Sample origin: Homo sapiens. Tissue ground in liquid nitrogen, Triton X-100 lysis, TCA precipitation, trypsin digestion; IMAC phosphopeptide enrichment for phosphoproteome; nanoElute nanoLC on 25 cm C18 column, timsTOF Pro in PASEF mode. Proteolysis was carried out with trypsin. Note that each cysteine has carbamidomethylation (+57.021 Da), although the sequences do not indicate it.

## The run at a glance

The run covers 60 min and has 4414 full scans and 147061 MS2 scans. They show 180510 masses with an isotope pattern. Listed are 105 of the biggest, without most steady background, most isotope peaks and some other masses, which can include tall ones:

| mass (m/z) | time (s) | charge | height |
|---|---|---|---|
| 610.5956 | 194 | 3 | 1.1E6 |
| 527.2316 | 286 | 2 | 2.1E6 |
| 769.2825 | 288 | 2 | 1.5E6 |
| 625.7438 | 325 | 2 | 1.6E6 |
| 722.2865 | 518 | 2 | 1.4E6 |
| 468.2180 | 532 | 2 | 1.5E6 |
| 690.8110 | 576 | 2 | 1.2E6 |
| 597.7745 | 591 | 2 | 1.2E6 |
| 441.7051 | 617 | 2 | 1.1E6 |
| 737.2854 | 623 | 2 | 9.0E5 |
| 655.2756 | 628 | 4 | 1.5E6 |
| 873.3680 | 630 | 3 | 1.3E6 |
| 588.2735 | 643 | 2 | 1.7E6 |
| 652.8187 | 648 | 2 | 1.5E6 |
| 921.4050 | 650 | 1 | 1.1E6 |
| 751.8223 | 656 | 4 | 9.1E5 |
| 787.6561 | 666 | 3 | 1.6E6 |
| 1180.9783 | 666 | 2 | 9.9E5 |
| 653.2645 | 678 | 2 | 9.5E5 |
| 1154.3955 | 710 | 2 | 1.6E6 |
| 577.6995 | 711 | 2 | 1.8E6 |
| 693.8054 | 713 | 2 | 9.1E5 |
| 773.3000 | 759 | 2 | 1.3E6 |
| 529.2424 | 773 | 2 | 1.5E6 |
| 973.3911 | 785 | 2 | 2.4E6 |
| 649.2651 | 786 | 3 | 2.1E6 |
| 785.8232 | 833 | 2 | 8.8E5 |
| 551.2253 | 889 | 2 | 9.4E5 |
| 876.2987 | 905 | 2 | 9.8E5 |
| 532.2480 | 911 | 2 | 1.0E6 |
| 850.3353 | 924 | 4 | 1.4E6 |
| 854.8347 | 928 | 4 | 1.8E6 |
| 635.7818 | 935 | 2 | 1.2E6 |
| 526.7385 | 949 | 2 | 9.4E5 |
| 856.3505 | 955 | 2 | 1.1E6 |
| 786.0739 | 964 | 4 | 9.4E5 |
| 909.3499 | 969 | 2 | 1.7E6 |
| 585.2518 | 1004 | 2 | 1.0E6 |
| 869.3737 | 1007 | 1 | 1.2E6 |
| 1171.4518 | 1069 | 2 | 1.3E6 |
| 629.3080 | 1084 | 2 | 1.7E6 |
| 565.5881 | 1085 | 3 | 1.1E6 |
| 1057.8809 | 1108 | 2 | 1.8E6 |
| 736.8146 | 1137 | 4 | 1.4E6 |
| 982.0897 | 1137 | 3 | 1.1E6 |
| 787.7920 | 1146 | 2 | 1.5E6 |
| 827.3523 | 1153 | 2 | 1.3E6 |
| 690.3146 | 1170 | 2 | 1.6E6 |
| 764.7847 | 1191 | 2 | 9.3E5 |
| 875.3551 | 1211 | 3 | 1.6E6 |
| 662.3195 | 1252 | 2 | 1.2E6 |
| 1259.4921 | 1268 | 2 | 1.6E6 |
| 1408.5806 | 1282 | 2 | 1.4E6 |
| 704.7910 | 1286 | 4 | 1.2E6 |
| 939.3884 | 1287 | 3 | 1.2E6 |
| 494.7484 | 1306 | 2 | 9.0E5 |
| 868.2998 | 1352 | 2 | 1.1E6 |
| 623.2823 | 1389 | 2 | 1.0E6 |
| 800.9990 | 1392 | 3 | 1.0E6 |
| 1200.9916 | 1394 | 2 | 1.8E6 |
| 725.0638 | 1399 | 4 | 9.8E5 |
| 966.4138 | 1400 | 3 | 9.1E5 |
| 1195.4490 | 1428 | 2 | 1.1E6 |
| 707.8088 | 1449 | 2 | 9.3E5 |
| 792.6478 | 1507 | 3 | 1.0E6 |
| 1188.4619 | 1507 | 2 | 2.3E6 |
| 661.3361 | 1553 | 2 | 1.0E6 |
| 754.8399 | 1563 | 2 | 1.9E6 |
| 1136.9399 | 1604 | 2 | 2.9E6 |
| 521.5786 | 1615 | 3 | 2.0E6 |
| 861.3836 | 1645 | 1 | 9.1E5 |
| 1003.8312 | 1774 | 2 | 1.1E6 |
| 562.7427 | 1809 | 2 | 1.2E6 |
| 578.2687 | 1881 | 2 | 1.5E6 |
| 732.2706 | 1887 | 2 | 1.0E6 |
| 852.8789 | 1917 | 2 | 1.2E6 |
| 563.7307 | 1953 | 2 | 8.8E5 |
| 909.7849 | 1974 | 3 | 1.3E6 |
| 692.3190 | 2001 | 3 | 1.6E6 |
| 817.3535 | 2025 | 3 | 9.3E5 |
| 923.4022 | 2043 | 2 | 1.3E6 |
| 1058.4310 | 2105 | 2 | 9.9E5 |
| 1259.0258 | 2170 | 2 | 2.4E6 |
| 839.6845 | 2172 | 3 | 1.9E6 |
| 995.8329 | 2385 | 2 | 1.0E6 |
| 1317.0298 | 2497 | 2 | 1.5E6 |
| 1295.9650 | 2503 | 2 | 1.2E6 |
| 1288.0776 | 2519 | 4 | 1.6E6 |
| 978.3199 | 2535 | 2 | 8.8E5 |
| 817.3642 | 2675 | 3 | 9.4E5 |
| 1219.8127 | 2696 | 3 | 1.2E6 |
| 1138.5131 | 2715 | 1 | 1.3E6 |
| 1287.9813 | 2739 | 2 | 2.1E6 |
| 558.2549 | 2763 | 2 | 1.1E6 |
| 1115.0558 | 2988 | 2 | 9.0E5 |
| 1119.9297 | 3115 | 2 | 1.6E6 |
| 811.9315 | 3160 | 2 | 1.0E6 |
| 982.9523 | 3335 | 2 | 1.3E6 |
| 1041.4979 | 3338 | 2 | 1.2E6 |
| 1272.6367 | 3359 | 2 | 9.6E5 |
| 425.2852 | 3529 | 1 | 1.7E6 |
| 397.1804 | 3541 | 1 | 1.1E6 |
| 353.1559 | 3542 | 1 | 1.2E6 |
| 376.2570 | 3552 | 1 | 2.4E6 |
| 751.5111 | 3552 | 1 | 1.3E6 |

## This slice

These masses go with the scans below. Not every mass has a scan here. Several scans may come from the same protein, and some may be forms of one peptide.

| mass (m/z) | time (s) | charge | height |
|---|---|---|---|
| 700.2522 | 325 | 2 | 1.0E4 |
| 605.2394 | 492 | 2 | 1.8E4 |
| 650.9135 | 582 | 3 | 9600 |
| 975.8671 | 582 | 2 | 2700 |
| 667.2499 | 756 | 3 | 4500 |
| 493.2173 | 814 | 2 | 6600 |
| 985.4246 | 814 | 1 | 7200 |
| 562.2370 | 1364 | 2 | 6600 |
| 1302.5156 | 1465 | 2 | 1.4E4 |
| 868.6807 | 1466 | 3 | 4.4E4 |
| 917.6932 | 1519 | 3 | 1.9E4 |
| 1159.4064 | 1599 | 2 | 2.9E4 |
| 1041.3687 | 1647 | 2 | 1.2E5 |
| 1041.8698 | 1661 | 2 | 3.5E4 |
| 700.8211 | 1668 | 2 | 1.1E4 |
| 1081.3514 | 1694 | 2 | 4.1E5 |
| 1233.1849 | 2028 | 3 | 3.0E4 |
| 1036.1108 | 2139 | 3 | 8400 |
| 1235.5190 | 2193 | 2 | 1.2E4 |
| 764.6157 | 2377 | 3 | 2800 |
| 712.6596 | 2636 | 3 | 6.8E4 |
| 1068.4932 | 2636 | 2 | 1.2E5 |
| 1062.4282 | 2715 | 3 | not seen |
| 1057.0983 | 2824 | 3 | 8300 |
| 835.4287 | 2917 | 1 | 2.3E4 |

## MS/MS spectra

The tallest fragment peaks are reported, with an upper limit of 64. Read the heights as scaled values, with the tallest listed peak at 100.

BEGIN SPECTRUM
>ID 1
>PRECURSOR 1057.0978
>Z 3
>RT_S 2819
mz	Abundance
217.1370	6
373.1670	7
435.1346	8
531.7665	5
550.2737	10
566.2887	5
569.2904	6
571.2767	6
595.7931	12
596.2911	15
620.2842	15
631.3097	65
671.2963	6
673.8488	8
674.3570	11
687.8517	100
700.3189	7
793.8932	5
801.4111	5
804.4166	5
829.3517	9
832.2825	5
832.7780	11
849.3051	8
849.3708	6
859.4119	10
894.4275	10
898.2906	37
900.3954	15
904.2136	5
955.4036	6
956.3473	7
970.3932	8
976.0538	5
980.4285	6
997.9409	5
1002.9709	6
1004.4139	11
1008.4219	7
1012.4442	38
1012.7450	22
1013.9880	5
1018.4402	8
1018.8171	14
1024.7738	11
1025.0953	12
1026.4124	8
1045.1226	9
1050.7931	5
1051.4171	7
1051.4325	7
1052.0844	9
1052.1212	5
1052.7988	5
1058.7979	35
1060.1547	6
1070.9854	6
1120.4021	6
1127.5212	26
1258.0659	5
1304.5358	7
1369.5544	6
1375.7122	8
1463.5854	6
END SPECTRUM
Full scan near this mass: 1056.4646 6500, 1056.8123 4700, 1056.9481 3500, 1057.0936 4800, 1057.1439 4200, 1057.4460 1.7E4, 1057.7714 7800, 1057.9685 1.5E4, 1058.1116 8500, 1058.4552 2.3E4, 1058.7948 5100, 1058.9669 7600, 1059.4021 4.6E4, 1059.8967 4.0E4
Match: MLPHAPGVQMQAIPEDAVHEDS[Phospho]GDEDGED, weak, 60%
Fragment annotation: 217.1370 is a2, 435.1346 is y4, 531.7665 is b10++, 550.2737 is b5, 595.7931 is b11++, 596.2911 is b11++ iso1, 631.3097 is b12++, 687.8517 is b13++, 849.3051 is y16-H3PO4++, 898.2906 is y16++, 1051.4171 is prec-NH3+++

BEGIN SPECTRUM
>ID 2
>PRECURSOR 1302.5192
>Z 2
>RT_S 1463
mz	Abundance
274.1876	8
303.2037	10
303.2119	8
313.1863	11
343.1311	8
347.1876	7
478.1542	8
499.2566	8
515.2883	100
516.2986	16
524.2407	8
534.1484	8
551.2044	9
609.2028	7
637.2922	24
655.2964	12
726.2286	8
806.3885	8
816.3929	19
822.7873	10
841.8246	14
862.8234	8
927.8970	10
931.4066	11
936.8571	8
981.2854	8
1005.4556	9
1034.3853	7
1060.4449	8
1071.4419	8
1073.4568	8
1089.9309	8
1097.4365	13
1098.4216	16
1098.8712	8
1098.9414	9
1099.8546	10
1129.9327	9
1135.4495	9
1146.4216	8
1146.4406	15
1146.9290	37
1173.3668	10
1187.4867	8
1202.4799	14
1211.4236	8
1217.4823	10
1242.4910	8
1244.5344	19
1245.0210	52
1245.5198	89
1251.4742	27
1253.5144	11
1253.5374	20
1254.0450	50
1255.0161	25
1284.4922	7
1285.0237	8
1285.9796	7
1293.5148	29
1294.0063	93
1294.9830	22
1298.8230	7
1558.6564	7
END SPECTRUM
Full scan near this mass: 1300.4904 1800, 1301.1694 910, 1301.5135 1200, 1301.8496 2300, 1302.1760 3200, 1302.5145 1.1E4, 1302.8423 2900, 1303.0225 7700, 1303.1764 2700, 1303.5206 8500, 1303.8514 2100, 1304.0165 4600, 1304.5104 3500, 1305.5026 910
Match: QAIPEDAVHEDS[Phospho]GDEDGEDPDKR, strong, 90%
Fragment annotation: 303.2119 is y2, 313.1863 is b3, 515.2883 is y4, 637.2922 is b6-NH3, 806.3885 is b8-H2O, 816.3929 is y7, 841.8246 is y15-H3PO4++, 931.4066 is y8, 1060.4449 is y9, 1097.4365 is y20-H3PO4++, 1146.4406 is y20++, 1253.5374 is prec-H3PO4++, 1254.0450 is prec-H3PO4++ iso1, 1293.5148 is prec-H2O++, 1294.0063 is prec-NH3++

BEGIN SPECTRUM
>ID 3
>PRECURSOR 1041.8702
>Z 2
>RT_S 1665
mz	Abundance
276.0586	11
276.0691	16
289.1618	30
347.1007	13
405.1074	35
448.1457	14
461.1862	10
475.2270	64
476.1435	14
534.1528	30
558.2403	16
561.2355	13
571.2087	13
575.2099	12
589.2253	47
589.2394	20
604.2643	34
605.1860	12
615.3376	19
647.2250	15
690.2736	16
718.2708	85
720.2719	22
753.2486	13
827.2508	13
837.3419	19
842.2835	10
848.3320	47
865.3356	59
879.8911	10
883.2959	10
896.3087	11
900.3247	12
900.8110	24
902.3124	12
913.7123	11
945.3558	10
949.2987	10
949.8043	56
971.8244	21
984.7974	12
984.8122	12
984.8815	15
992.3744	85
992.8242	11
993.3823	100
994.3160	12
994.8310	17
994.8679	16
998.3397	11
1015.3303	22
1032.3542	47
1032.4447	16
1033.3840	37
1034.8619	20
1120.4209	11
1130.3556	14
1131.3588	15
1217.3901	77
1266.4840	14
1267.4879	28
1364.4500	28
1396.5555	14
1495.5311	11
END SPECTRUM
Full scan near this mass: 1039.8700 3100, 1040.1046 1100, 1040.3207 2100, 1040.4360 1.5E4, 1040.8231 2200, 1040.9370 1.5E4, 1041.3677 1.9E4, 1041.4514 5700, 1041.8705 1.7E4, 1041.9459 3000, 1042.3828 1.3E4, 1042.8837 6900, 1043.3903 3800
Match: IACDEEFSDS[Phospho]EDEGEGGR at M+1, very strong, 99%
Fragment annotation: 289.1618 is y3, 347.1007 is internal ACD, 405.1074 is internal CDE, 475.2270 is y5, 476.1435 is internal ACDE, 571.2087 is b5-H2O, 589.2253 is b5, 604.2643 is y6, 690.2736 is a6, 718.2708 is b6, 837.3419 is a7, 848.3320 is y8, 865.3356 is b7, 949.2987 is y16++, 949.8043 is y16++ iso1, 984.8122 is y17++, 992.3744 is prec-H3PO4++, 1015.3303 is y9, 1032.3542 is prec-H2O++, 1130.3556 is y10, 1131.3588 is y10 iso1, 1217.3901 is y11, 1266.4840 is y12-H3PO4, 1267.4879 is y12-H3PO4 iso1, 1364.4500 is y12

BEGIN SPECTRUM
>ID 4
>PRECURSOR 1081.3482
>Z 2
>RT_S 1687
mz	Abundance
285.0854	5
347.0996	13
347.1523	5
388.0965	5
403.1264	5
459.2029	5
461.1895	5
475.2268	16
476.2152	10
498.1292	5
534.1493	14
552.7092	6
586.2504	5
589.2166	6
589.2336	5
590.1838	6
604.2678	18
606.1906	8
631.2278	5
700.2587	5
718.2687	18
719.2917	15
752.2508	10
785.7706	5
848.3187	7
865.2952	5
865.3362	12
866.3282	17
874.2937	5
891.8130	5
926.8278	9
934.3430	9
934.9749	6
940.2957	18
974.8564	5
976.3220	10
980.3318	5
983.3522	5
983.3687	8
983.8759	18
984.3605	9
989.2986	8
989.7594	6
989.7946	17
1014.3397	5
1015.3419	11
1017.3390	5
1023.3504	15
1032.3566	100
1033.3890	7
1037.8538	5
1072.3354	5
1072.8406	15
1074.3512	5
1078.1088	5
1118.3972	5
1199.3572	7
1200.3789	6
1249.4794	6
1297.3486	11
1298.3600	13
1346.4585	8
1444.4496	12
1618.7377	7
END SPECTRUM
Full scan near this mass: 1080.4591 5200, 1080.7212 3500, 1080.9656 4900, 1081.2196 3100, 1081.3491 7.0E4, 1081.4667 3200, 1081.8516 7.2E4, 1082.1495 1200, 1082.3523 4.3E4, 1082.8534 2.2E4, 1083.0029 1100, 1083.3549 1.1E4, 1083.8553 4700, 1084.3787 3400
Match: IACDEEFS[Phospho]DS[Phospho]EDEGEGGR, very strong, 99%
Fragment annotation: 347.0996 is internal ACD, 475.2268 is y5, 534.1493 is internal CDEE, 586.2504 is y6-H2O, 589.2336 is b5, 604.2678 is y6, 700.2587 is b6-H2O, 718.2687 is b6, 719.2917 is y7, 865.3362 is b7, 934.3430 is b8-H3PO4, 940.2957 is y16-H3PO4++, 989.2986 is y16++, 989.7946 is y16++ iso1, 1014.3397 is b8-H2O, 1015.3419 is y9, 1032.3566 is b8, 1072.3354 is prec-H2O++, 1072.8406 is prec-NH3++, 1297.3486 is y11, 1298.3600 is y11 iso1, 1346.4585 is y12-H3PO4, 1444.4496 is y12

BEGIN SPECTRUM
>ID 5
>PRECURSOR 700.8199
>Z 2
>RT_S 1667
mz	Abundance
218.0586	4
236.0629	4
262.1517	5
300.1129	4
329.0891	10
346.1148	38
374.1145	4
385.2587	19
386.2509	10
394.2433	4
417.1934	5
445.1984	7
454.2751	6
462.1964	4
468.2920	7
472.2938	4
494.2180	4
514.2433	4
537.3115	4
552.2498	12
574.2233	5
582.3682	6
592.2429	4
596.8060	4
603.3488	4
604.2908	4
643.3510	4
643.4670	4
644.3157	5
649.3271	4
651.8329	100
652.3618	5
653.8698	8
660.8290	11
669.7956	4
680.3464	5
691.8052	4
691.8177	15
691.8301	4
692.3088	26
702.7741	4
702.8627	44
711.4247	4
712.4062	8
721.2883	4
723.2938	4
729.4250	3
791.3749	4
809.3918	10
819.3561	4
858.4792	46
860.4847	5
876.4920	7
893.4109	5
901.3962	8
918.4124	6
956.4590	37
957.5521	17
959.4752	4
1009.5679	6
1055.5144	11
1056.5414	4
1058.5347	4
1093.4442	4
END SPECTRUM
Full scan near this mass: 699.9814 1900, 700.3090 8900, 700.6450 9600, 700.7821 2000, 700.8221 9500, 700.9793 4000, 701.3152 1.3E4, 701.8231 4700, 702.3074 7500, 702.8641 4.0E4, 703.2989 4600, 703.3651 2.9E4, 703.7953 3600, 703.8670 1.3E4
Match: CGQVFEKS[Phospho]PLR, very strong, 99%
Fragment annotation: 218.0586 is b2, 329.0891 is b3-NH3, 346.1148 is b3, 385.2587 is y3, 454.2751 is y4-H3PO4, 552.2498 is y4, 582.3682 is y5-H3PO4, 651.8329 is prec-H3PO4++, 680.3464 is y5, 691.8177 is prec-H2O++, 692.3088 is prec-NH3++, 711.4247 is y6-H3PO4, 721.2883 is b6, 791.3749 is y6-H2O, 809.3918 is y6, 858.4792 is y7-H3PO4, 918.4124 is b8-H3PO4, 956.4590 is y7, 957.5521 is y8-H3PO4, 1055.5144 is y8

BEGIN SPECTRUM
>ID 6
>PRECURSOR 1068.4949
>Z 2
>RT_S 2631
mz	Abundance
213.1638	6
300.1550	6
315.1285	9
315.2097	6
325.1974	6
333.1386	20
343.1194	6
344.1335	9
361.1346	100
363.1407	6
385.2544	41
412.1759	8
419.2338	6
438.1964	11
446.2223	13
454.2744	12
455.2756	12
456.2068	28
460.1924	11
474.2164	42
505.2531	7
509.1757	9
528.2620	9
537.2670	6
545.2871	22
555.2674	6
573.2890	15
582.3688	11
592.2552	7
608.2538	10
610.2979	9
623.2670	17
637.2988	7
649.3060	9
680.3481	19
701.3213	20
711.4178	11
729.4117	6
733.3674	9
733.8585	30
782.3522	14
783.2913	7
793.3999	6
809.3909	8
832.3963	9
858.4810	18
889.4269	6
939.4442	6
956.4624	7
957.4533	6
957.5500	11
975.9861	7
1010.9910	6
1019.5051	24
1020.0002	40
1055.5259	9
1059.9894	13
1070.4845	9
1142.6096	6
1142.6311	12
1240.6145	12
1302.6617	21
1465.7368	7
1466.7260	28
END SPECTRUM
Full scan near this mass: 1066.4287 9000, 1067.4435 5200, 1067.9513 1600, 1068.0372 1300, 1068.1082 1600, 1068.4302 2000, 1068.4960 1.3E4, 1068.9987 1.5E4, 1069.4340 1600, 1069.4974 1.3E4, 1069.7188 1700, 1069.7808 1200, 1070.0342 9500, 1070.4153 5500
Relative to scan 5, this peptide measures about 735.35 Da heavier. Shared peaks include that scan's y3, y5, y6, y7 and y8.
Match: SSGEIVYCGQVFEKS[Phospho]PLR, very strong, 99%
Fragment annotation: 300.1550 is internal GEI, 333.1386 is a4, 343.1194 is b4-H2O, 361.1346 is b4, 385.2544 is y3, 446.2223 is a5, 454.2744 is y4-H3PO4, 456.2068 is b5-H2O, 474.2164 is b5, 573.2890 is b6, 582.3688 is y5-H3PO4, 680.3481 is y5, 711.4178 is y6-H3PO4, 733.3674 is y12-H3PO4++, 782.3522 is y12++, 809.3909 is y6, 858.4810 is y7-H3PO4, 956.4624 is y7, 957.5500 is y8-H3PO4, 975.9861 is y17-H3PO4++, 1019.5051 is prec-H3PO4++, 1020.0002 is prec-H3PO4++ iso1, 1055.5259 is y8, 1059.9894 is prec-NH3++, 1142.6311 is y10-H3PO4, 1240.6145 is y10, 1302.6617 is y11-H3PO4, 1465.7368 is y12-H3PO4

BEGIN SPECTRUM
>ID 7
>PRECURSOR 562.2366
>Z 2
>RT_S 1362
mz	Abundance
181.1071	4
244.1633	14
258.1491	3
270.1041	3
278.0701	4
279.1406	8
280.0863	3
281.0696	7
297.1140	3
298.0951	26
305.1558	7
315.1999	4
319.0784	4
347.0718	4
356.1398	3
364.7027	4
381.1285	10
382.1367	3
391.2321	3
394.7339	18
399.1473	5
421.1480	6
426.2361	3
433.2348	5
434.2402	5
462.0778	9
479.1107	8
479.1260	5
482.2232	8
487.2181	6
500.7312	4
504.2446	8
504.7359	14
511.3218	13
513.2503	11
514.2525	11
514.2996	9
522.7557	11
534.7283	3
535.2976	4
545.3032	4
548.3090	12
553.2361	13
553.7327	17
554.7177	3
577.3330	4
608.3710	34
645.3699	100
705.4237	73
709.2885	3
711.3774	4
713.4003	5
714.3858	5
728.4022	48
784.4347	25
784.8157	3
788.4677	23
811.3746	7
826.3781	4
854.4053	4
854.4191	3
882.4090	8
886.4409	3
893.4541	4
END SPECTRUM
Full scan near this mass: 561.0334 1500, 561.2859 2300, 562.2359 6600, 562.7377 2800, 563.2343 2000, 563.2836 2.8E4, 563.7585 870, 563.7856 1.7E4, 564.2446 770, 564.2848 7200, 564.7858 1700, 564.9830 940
Match: CHT[Phospho]PPLYR, very strong, 99%
Fragment annotation: 270.1041 is a2, 280.0863 is b2-H2O, 298.0951 is b2, 364.7027 is y6-H3PO4++, 381.1285 is b3-H3PO4, 433.2348 is y7-H3PO4++, 434.2402 is y3-NH3, 479.1107 is b3, 482.2232 is y7++, 513.2503 is prec-H3PO4++, 548.3090 is y4, 553.2361 is prec-H2O++, 553.7327 is prec-NH3++, 645.3699 is y5, 728.4022 is y6-H3PO4, 826.3781 is y6

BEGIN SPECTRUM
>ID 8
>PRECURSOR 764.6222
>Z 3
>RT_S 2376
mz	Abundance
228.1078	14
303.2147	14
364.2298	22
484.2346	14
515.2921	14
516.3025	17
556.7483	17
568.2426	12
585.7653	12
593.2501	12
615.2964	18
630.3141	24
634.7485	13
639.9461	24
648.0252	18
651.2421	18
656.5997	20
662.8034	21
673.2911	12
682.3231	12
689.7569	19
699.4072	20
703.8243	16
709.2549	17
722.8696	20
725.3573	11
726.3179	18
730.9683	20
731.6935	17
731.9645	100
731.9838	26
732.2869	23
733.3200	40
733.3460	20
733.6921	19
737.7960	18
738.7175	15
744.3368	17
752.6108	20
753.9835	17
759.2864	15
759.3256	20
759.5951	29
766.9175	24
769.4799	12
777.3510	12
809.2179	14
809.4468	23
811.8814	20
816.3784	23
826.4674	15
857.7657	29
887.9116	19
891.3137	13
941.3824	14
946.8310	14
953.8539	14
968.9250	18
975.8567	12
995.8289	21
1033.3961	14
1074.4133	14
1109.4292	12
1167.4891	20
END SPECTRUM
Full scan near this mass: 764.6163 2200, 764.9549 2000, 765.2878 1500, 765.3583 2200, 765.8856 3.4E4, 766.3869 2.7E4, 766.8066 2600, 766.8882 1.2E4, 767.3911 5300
Against scan 2, this peptide measures about 312.18 Da lighter. The peaks in common include that scan's y2, y4 and y7.
Match: PEDAVHEDS[Phospho]GDEDGEDPDKR, weak, 60%
Fragment annotation: 303.2147 is y2, 515.2921 is y4, 630.3141 is y5, 689.7569 is b13-H3PO4++, 731.9645 is prec-H3PO4+++, 816.3784 is y7, 975.8567 is y17++, 1033.3961 is y18++

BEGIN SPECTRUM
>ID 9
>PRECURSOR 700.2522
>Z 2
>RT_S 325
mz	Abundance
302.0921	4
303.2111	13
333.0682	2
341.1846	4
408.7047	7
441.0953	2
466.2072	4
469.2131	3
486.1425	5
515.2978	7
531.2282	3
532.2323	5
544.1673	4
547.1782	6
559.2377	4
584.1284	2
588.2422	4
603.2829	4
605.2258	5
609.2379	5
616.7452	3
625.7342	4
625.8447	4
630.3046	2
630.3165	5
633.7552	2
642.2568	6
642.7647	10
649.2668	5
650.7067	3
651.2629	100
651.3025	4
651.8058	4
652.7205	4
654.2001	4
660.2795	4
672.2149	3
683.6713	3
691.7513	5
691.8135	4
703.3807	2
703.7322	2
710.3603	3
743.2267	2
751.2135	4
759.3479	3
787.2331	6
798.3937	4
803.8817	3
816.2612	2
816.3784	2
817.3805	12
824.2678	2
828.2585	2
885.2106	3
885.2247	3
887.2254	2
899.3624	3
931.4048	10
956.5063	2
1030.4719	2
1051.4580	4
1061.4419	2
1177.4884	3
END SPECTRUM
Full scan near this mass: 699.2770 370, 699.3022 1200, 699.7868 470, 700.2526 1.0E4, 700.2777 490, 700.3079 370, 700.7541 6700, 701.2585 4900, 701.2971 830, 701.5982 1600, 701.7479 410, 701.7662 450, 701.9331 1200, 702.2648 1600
Relative to scan 2, this peptide measures about 1204.53 Da lighter. The peaks in common include scan 2's y2, y4, y7 and y8.
Match: S[Phospho]GDEDGEDPDKR, very strong, 99%
Fragment annotation: 303.2111 is y2, 466.2072 is y8++, 486.1425 is b5-H3PO4, 515.2978 is y4, 584.1284 is b5, 588.2422 is y10++, 616.7452 is y11++, 630.3165 is y5, 651.2629 is prec-H3PO4++, 672.2149 is b7-H3PO4, 759.3479 is y6, 787.2331 is b8-H3PO4, 816.3784 is y7, 885.2106 is b8, 931.4048 is y8

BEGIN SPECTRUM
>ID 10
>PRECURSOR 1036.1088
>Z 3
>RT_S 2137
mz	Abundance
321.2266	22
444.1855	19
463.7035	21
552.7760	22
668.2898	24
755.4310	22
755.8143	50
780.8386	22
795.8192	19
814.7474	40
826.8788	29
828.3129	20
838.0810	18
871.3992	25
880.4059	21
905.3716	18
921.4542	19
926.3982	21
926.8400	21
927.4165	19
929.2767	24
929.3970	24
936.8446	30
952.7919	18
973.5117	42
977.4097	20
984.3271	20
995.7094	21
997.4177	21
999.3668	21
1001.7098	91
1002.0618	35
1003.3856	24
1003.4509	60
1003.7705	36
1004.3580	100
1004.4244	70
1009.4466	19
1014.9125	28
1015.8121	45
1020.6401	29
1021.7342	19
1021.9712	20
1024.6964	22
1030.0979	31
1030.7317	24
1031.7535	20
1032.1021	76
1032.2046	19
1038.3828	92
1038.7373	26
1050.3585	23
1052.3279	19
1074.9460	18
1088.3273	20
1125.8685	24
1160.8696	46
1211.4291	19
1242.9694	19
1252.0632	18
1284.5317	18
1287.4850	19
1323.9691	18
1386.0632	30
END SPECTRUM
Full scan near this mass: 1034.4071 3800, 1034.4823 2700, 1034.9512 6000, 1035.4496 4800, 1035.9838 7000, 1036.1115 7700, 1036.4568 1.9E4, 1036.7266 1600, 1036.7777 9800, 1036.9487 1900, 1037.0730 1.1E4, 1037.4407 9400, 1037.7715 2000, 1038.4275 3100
Match: KPLPTAAAQCS[Phospho]FEDPDSAVDDRDSDYR, very weak, 30%; or KPLPT[Phospho]AAAQCSFEDPDSAVDDRDSDYR, very weak, 25%
Localization is not certain.
Fragment annotation, assuming the first: 321.2266 is b3-H2O, 463.7035 is y7++, 668.2898 is b12-NH3++, 755.8143 is y13++, 926.3982 is y7, 1003.4509 is prec-H3PO4+++, 1030.0979 is prec-H2O+++

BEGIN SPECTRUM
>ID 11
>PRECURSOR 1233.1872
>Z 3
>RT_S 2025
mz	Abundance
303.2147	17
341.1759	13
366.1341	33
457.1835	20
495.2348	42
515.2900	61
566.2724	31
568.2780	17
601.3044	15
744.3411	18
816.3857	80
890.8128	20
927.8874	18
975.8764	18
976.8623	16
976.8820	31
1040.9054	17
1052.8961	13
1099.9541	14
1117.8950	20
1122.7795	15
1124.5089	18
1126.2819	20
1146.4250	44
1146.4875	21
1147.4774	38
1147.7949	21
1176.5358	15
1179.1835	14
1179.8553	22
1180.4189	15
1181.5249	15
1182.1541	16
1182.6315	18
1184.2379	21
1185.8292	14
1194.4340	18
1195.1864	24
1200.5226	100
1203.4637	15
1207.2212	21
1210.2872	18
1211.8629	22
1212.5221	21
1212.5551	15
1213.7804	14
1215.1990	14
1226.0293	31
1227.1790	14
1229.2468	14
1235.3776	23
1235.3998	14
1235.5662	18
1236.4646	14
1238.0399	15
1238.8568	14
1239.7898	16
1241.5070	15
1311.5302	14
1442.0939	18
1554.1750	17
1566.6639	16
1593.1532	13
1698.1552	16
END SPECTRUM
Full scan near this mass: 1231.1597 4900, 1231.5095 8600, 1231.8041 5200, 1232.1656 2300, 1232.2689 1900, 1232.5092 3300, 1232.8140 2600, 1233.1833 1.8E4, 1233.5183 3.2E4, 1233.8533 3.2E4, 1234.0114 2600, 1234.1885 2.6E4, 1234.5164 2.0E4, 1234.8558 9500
Relative to scan 2, this peptide measures about 1093.52 Da heavier. Shared peaks include scan 2's y2, y4, y7 and y20++.
Match: M[Oxidation]LPHAPGVQM[Oxidation]QAIPEDAVHEDS[Phospho]GDEDGEDPDKR, strong, 90%
Fragment annotation: 303.2147 is y2, 495.2348 is b4, 515.2900 is y4, 566.2724 is b5, 816.3857 is y7, 890.8128 is y15++, 975.8764 is y17++, 1146.4250 is y20++, 1200.5226 is prec-H3PO4+++, 1227.1790 is prec-H2O+++, 1593.1532 is y29-H2O++, 1698.1552 is b31++

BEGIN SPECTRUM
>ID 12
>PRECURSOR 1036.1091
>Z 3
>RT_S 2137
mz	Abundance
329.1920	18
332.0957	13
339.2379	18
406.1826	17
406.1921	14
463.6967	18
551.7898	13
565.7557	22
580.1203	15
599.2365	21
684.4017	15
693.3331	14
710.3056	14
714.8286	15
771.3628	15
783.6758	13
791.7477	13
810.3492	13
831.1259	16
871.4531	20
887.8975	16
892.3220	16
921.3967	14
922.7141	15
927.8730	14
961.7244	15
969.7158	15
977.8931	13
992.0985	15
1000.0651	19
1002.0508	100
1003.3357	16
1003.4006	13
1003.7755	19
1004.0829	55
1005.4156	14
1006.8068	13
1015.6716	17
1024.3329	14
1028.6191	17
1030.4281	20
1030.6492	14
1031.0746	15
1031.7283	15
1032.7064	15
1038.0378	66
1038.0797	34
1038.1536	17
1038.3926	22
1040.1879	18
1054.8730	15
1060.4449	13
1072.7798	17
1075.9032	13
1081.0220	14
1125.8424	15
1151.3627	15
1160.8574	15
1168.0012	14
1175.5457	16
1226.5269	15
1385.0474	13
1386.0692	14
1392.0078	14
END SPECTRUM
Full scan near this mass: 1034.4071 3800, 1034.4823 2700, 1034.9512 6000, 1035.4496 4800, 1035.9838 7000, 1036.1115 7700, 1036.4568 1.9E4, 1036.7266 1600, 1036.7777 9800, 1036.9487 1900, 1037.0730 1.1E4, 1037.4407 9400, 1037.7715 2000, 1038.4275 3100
Match: KPLPTAAAQCSFEDPDS[Phospho]AVDDRDSDYR, very weak, 20%; or KPLPTAAAQCS[Phospho]FEDPDSAVDDRDSDYR, very weak, 15%; or KPLPT[Phospho]AAAQCSFEDPDSAVDDRDSDYR, very weak, 10%; or KPLPTAAAQCSFEDPDSAVDDRDS[Phospho]DYR, very weak, 10%
Localization is not certain.
Fragment annotation, assuming the first: 339.2379 is b3, 406.1921 is y6++, 463.6967 is y7++, 1030.4281 is prec-NH3+++, 1226.5269 is b22++, 1385.0474 is b25++

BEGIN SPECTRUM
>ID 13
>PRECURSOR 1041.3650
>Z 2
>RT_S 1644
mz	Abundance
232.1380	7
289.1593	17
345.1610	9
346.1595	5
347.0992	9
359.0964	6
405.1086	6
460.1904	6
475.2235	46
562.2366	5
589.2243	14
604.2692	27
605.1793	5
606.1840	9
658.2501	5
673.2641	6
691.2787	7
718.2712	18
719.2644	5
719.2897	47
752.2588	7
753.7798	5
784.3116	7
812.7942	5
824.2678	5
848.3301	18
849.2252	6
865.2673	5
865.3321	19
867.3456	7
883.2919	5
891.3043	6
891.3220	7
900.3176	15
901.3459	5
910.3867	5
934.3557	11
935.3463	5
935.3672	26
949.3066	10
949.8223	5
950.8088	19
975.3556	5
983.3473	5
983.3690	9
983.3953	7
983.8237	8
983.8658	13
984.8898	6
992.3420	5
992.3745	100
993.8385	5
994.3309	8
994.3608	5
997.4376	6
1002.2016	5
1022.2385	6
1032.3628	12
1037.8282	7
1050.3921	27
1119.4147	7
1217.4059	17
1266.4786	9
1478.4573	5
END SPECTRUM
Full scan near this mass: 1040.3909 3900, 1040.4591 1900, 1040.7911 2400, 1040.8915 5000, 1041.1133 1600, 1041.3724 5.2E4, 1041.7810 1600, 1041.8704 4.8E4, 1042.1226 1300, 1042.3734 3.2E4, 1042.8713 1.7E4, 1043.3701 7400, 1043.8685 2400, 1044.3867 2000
Against scan 4, this peptide measures about 79.97 Da lighter. Shared peaks include scan 4's b5, b6, b7, y5, y6 and y7. Shifted by that mass, divided by the ion's charge: that scan's y9 to 935.3672, y11 to 1217.4059, y16++ to 949.3066.
Match: IACDEEFS[Phospho]DSEDEGEGGR, very strong, 99%
Fragment annotation: 232.1380 is y2, 289.1593 is y3, 345.1610 is b3, 347.0992 is internal ACD, 405.1086 is internal CDE, 460.1904 is b4, 475.2235 is y5, 589.2243 is b5, 604.2692 is y6, 718.2712 is b6, 719.2897 is y7, 848.3301 is y8, 865.3321 is b7, 900.3176 is y16-H3PO4++, 934.3557 is b8-H3PO4, 935.3672 is y9, 949.3066 is y16++, 992.3745 is prec-H3PO4++, 1032.3628 is prec-H2O++, 1050.3921 is y10, 1119.4147 is y11-H3PO4, 1217.4059 is y11, 1266.4786 is y12-H3PO4, 1478.4573 is b12

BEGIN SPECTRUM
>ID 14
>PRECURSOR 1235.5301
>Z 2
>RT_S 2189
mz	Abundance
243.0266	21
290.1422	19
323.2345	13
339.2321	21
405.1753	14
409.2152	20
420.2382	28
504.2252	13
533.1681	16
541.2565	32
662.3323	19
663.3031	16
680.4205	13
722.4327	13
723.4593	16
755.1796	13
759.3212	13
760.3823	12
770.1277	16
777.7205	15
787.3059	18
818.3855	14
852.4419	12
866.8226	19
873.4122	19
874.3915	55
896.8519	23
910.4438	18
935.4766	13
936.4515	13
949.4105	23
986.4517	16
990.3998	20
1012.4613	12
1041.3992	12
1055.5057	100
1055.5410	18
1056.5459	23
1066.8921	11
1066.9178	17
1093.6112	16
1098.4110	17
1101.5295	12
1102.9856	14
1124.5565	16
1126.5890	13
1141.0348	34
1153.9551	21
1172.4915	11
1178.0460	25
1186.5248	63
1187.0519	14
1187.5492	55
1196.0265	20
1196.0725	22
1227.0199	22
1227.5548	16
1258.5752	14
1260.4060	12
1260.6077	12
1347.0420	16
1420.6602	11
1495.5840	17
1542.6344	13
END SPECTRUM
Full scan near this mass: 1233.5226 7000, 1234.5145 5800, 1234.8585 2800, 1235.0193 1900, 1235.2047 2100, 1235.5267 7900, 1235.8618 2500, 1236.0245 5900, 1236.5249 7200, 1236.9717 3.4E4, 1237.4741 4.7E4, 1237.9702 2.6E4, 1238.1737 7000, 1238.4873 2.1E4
Match: KPLPTAAAQCS[Phospho]FEDPDSAVDDR, weak, 45%; or KPLPT[Phospho]AAAQCSFEDPDSAVDDR, very weak, 10%
Localization is not certain.
Fragment annotation, assuming the first: 290.1422 is y2, 405.1753 is y3, 759.3212 is y7-H2O, 874.3915 is y8, 1186.5248 is prec-H3PO4++, 1187.5492 is b11-H2O, 1227.0199 is prec-NH3++

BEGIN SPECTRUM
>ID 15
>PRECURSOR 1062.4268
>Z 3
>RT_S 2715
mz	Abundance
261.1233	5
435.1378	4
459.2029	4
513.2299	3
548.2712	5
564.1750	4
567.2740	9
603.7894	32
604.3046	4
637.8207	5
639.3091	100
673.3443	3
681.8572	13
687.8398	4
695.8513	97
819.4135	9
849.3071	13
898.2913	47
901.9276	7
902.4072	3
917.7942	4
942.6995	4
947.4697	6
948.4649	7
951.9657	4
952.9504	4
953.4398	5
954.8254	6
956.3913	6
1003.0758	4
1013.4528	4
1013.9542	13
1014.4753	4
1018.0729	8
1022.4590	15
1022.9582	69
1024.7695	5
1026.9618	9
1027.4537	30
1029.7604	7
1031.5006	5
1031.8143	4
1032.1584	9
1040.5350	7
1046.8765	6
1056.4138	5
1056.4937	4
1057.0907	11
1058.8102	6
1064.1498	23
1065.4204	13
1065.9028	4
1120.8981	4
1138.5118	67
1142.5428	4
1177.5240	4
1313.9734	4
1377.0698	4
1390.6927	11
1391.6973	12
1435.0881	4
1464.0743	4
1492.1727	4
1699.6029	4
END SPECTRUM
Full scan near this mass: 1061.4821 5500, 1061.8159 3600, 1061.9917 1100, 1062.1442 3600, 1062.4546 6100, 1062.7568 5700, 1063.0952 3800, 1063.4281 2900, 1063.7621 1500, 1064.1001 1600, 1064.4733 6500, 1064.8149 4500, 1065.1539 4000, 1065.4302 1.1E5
Match: M[Oxidation]LPHAPGVQMQAIPEDAVHEDS[Phospho]GDEDGED, strong, 90%
Fragment annotation: 261.1233 is b2, 435.1378 is y4, 459.2029 is internal QMQA, 548.2712 is b5-H2O, 564.1750 is y5, 603.7894 is b11++, 639.3091 is b12++, 695.8513 is b13++, 819.4135 is b8, 849.3071 is y16-H3PO4++, 898.2913 is y16++, 901.9276 is b17++, 947.4697 is b9, 954.8254 is y17++, 1029.7604 is prec-H3PO4+++, 1056.4138 is prec-H2O+++, 1390.6927 is b13, 1391.6973 is b13 iso1

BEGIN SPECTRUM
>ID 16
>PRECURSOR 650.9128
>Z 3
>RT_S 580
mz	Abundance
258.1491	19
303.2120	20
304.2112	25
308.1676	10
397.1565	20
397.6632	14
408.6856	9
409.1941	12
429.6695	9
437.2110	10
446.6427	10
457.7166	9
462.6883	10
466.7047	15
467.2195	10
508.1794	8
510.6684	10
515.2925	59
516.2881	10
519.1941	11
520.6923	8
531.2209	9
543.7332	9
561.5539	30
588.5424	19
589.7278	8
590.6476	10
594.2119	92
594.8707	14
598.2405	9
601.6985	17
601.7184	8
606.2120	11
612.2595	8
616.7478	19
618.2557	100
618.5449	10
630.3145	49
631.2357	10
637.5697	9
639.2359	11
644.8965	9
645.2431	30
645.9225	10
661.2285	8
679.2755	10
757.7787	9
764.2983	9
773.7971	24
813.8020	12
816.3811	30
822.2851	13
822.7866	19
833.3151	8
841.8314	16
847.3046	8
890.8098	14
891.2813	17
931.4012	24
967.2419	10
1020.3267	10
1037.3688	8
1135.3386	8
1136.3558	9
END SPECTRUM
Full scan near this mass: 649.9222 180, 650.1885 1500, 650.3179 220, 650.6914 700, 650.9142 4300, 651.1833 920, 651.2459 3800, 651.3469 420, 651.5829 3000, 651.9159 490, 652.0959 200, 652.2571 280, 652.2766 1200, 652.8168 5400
Against scan 9, this peptide measures about 551.23 Da heavier. Recurring here: scan 9's y2, y4, y5, y7, y8 and y11++. Moved by the same mass: that scan's b5 to 1135.3386 (b10 here).
Match: AVHEDS[Phospho]GDEDGEDPDKR, very strong, 99%
Fragment annotation: 258.1491 is y4++, 303.2120 is y2, 308.1676 is b3, 397.1565 is b8-H3PO4++, 408.6856 is y7++, 437.2110 is b4, 510.6684 is b9++, 515.2925 is y4, 519.1941 is b10-H3PO4++, 594.2119 is y15+++, 616.7478 is y11++, 618.2557 is prec-H3PO4+++, 630.3145 is y5, 644.8965 is prec-H2O+++, 645.2431 is prec-NH3+++, 816.3811 is y7, 822.2851 is y14++, 822.7866 is y14++ iso1, 841.8314 is y15-H3PO4++, 890.8098 is y15++, 891.2813 is b8, 931.4012 is y8, 1020.3267 is b9, 1037.3688 is b10-H3PO4, 1135.3386 is b10

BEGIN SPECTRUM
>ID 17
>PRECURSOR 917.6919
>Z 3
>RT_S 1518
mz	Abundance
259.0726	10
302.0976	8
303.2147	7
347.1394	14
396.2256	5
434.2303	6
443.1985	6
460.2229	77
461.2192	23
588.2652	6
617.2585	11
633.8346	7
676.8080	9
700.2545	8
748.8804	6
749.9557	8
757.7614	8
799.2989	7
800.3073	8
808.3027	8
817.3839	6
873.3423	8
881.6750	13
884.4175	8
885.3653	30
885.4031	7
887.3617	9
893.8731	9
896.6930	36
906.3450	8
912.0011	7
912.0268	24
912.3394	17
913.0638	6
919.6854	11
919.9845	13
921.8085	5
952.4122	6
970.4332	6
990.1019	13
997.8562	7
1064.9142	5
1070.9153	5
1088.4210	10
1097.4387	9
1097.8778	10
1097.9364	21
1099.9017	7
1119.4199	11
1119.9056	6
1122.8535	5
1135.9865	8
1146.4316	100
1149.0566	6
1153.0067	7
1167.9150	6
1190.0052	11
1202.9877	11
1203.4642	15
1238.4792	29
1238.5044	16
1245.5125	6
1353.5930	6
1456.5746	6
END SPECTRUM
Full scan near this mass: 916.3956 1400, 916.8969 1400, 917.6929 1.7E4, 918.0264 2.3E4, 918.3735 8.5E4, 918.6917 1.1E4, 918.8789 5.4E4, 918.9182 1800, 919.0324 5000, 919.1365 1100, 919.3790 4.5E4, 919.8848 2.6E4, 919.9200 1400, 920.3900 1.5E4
Relative to scan 2, the neutral mass is about 147.03 Da heavier. The peaks in common include that scan's y2 and y20++. Shifted by that mass: that scan's b3 to 460.2229 (b4 here).
Match: M[Oxidation]QAIPEDAVHEDS[Phospho]GDEDGEDPDKR, moderate, 65%
Fragment annotation: 259.0726 is b2-NH3, 302.0976 is internal GDE, 303.2147 is y2, 347.1394 is b3, 396.2256 is b4-CH4SO, 443.1985 is b4-NH3, 460.2229 is b4, 700.2545 is y12++, 757.7614 is y13++, 912.0268 is prec-NH3+++, 1097.4387 is y20-H3PO4++, 1097.9364 is y20-H3PO4++ iso1, 1146.4316 is y20++, 1202.9877 is y21++, 1238.5044 is y22++

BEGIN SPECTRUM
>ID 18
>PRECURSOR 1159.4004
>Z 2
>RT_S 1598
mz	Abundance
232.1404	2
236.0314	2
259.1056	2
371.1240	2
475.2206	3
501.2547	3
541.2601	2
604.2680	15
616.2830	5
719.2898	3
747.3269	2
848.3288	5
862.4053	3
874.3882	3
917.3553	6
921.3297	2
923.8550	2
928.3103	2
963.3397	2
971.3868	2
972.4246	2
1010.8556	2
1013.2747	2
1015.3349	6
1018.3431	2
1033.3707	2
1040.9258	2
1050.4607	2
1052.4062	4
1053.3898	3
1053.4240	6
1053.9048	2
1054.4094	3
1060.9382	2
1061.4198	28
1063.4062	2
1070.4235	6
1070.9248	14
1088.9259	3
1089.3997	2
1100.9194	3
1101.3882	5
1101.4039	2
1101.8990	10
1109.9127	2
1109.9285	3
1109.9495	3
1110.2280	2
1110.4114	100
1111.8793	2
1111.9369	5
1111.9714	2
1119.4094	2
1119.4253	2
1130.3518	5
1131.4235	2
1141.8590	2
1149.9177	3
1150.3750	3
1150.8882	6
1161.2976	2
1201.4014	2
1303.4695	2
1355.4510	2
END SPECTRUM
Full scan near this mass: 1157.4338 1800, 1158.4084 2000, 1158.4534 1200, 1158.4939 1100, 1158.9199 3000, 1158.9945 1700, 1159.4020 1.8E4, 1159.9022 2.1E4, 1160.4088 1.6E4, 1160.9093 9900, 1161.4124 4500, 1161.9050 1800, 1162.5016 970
Against scan 4, the neutral mass is about 156.10 Da heavier. Recurring here: scan 4's y5, y6, y7 and y9. Shifted by that mass: scan 4's b6 to 874.3882 (b7 here).
Match: RIACDEEFS[Phospho]DS[Phospho]EDEGEGGR, very strong, 99%
Fragment annotation: 232.1404 is y2, 475.2206 is y5, 501.2547 is b4, 604.2680 is y6, 616.2830 is b5, 719.2898 is y7, 848.3288 is y8, 874.3882 is b7, 917.3553 is y9-H3PO4, 1015.3349 is y9, 1110.4114 is prec-H3PO4++, 1130.3518 is y10, 1150.3750 is prec-H2O++, 1150.8882 is prec-NH3++, 1303.4695 is b10

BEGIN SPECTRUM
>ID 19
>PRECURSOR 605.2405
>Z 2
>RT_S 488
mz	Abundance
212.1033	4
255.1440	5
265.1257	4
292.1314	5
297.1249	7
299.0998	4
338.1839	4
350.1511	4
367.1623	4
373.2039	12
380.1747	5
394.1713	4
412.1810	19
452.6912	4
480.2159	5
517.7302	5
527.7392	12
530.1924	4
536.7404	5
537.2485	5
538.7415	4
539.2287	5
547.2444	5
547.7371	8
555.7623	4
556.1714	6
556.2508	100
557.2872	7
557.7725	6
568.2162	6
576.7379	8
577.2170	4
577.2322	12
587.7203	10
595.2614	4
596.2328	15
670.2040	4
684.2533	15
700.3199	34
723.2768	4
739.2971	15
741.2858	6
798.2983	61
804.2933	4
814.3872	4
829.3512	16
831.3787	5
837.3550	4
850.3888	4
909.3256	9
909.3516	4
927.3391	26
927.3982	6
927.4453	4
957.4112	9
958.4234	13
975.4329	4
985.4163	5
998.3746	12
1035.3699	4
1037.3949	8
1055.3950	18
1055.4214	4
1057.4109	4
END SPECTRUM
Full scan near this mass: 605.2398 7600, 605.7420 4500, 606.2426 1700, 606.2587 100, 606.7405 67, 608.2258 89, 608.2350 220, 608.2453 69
Match: unassigned

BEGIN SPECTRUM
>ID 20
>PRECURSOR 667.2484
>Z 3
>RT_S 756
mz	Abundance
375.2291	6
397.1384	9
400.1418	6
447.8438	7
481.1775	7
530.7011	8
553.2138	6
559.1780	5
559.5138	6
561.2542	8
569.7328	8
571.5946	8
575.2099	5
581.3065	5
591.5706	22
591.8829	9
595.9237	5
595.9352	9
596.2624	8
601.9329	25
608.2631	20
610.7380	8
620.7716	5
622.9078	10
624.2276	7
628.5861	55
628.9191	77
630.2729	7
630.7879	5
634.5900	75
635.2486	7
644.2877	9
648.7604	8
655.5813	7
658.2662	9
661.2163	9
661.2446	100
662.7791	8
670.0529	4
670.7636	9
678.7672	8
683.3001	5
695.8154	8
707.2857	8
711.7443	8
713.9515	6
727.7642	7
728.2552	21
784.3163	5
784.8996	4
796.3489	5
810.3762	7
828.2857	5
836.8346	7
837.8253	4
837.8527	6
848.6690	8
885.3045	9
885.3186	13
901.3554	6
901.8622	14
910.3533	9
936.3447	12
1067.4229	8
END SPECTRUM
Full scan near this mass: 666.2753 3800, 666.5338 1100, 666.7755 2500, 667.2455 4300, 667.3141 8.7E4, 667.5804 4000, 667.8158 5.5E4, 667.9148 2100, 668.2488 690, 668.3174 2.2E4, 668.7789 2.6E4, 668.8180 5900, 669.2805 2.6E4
Match: ETDSIHSCHSS[Phospho]HS[Phospho]LSR, very weak, 30%; or ETDSIHSCHS[Phospho]S[Phospho]HSLSR, very weak, 20%; or ETDSIHSCHS[Phospho]SHS[Phospho]LSR, very weak, 20%; or ETDSIHSCHSS[Phospho]HSLS[Phospho]R, very weak, 5%
Localization is not certain.
Fragment annotation, assuming the first: 375.2291 is y3, 581.3065 is y5-H3PO4, 634.5900 is prec-H3PO4+++, 661.2163 is b11++, 661.2446 is prec-H2O+++, 678.7672 is y11-H3PO4++, 683.3001 is b6, 727.7642 is y11++, 828.2857 is y6-H2O, 885.3186 is y14++, 1067.4229 is b9

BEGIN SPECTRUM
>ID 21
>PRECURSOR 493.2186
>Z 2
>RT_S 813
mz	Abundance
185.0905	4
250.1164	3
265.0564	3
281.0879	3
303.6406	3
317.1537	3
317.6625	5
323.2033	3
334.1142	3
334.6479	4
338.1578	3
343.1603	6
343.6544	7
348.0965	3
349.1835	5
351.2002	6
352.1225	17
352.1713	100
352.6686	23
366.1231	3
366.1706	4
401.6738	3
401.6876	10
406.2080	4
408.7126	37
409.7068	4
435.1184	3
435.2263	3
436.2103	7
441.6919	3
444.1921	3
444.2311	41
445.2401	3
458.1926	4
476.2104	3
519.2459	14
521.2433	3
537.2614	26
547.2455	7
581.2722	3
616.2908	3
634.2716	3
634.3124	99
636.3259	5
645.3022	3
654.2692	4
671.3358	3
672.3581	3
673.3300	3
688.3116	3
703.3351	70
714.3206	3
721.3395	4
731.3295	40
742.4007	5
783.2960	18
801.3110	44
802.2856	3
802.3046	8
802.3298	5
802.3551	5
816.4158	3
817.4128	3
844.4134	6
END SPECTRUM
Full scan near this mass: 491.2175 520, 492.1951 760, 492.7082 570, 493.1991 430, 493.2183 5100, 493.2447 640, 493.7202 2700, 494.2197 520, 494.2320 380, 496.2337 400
Match: AIS[Phospho]PTSSSR, very strong, 99%
Fragment annotation: 265.0564 is internal S[Phospho]P, 281.0879 is internal IS[Phospho], 317.6625 is y6++, 334.1142 is b3-H2O, 349.1835 is y3, 351.2002 is b4-H3PO4, 352.1225 is b3, 352.1713 is y7-H3PO4++, 408.7126 is y8-H3PO4++, 436.2103 is y4, 444.2311 is prec-H3PO4++, 519.2459 is y5-H2O, 537.2614 is y5, 634.3124 is y6, 703.3351 is y7-H3PO4, 783.2960 is y7-H2O, 801.3110 is y7, 816.4158 is y8-H3PO4

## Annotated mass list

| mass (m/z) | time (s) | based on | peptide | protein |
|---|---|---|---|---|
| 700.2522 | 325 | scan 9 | S[Phospho]GDEDGEDPDKR | HDAC2 |
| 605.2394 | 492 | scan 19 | unknown | - |
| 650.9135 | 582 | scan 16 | AVHEDS[Phospho]GDEDGEDPDKR | HDAC2 |
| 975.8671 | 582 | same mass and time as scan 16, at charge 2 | AVHEDS[Phospho]GDEDGEDPDKR | HDAC2 |
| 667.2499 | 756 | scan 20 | ETDSIHSCHSS[Phospho]HS[Phospho]LSR (only a guess) | UNC13B, if the peptide is right |
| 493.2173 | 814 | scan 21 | AIS[Phospho]PTSSSR | UNC13B |
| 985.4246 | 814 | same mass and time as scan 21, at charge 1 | AIS[Phospho]PTSSSR | UNC13B |
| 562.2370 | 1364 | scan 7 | CHT[Phospho]PPLYR | RPL18A |
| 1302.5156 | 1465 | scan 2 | QAIPEDAVHEDS[Phospho]GDEDGEDPDKR | HDAC2 |
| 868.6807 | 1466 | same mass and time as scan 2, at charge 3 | QAIPEDAVHEDS[Phospho]GDEDGEDPDKR | HDAC2 |
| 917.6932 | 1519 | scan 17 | M[Oxidation]QAIPEDAVHEDS[Phospho]GDEDGEDPDKR (uncertain) | HDAC2, if the peptide is right |
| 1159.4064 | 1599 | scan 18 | RIACDEEFS[Phospho]DS[Phospho]EDEGEGGR | HDAC2 |
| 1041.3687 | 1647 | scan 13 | IACDEEFS[Phospho]DSEDEGEGGR | HDAC2 |
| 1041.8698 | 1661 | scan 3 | IACDEEFSDS[Phospho]EDEGEGGR at M+1 | HDAC2 |
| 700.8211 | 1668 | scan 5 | CGQVFEKS[Phospho]PLR | RPL18A |
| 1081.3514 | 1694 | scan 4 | IACDEEFS[Phospho]DS[Phospho]EDEGEGGR | HDAC2 |
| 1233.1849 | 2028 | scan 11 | M[Oxidation]LPHAPGVQM[Oxidation]QAIPEDAVHEDS[Phospho]GDEDGEDPDKR | HDAC2 |
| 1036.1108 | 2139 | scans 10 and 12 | KPLPTAAAQCS[Phospho]FEDPDSAVDDRDSDYR (only a guess) | UNC13B, if the peptide is right |
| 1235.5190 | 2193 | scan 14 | KPLPTAAAQCS[Phospho]FEDPDSAVDDR (only a guess) | UNC13B, if the peptide is right |
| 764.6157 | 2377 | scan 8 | PEDAVHEDS[Phospho]GDEDGEDPDKR (uncertain) | HDAC2, if the peptide is right |
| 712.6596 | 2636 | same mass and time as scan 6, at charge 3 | SSGEIVYCGQVFEKS[Phospho]PLR | RPL18A |
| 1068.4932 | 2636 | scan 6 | SSGEIVYCGQVFEKS[Phospho]PLR | RPL18A |
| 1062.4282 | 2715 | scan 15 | M[Oxidation]LPHAPGVQMQAIPEDAVHEDS[Phospho]GDEDGED | HDAC2 |
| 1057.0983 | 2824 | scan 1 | MLPHAPGVQMQAIPEDAVHEDS[Phospho]GDEDGED (uncertain) | HDAC2, if the peptide is right |
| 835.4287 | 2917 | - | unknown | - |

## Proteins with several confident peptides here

- Scans 2, 3, 4, 9, 11, 13, 15, 16 and 18: 7 peptides of Histone deacetylase 2 (HDAC2, Q92769). These scans cover residues 373-405 and 414-432 of its 488 residues. Scans 1, 8 and 17 may belong here too.
- Scans 5, 6 and 7: 3 peptides of Large ribosomal subunit protein eL20 (RPL18A, Q02543). These scans cover residues 22-29 and 57-74 of its 176 residues.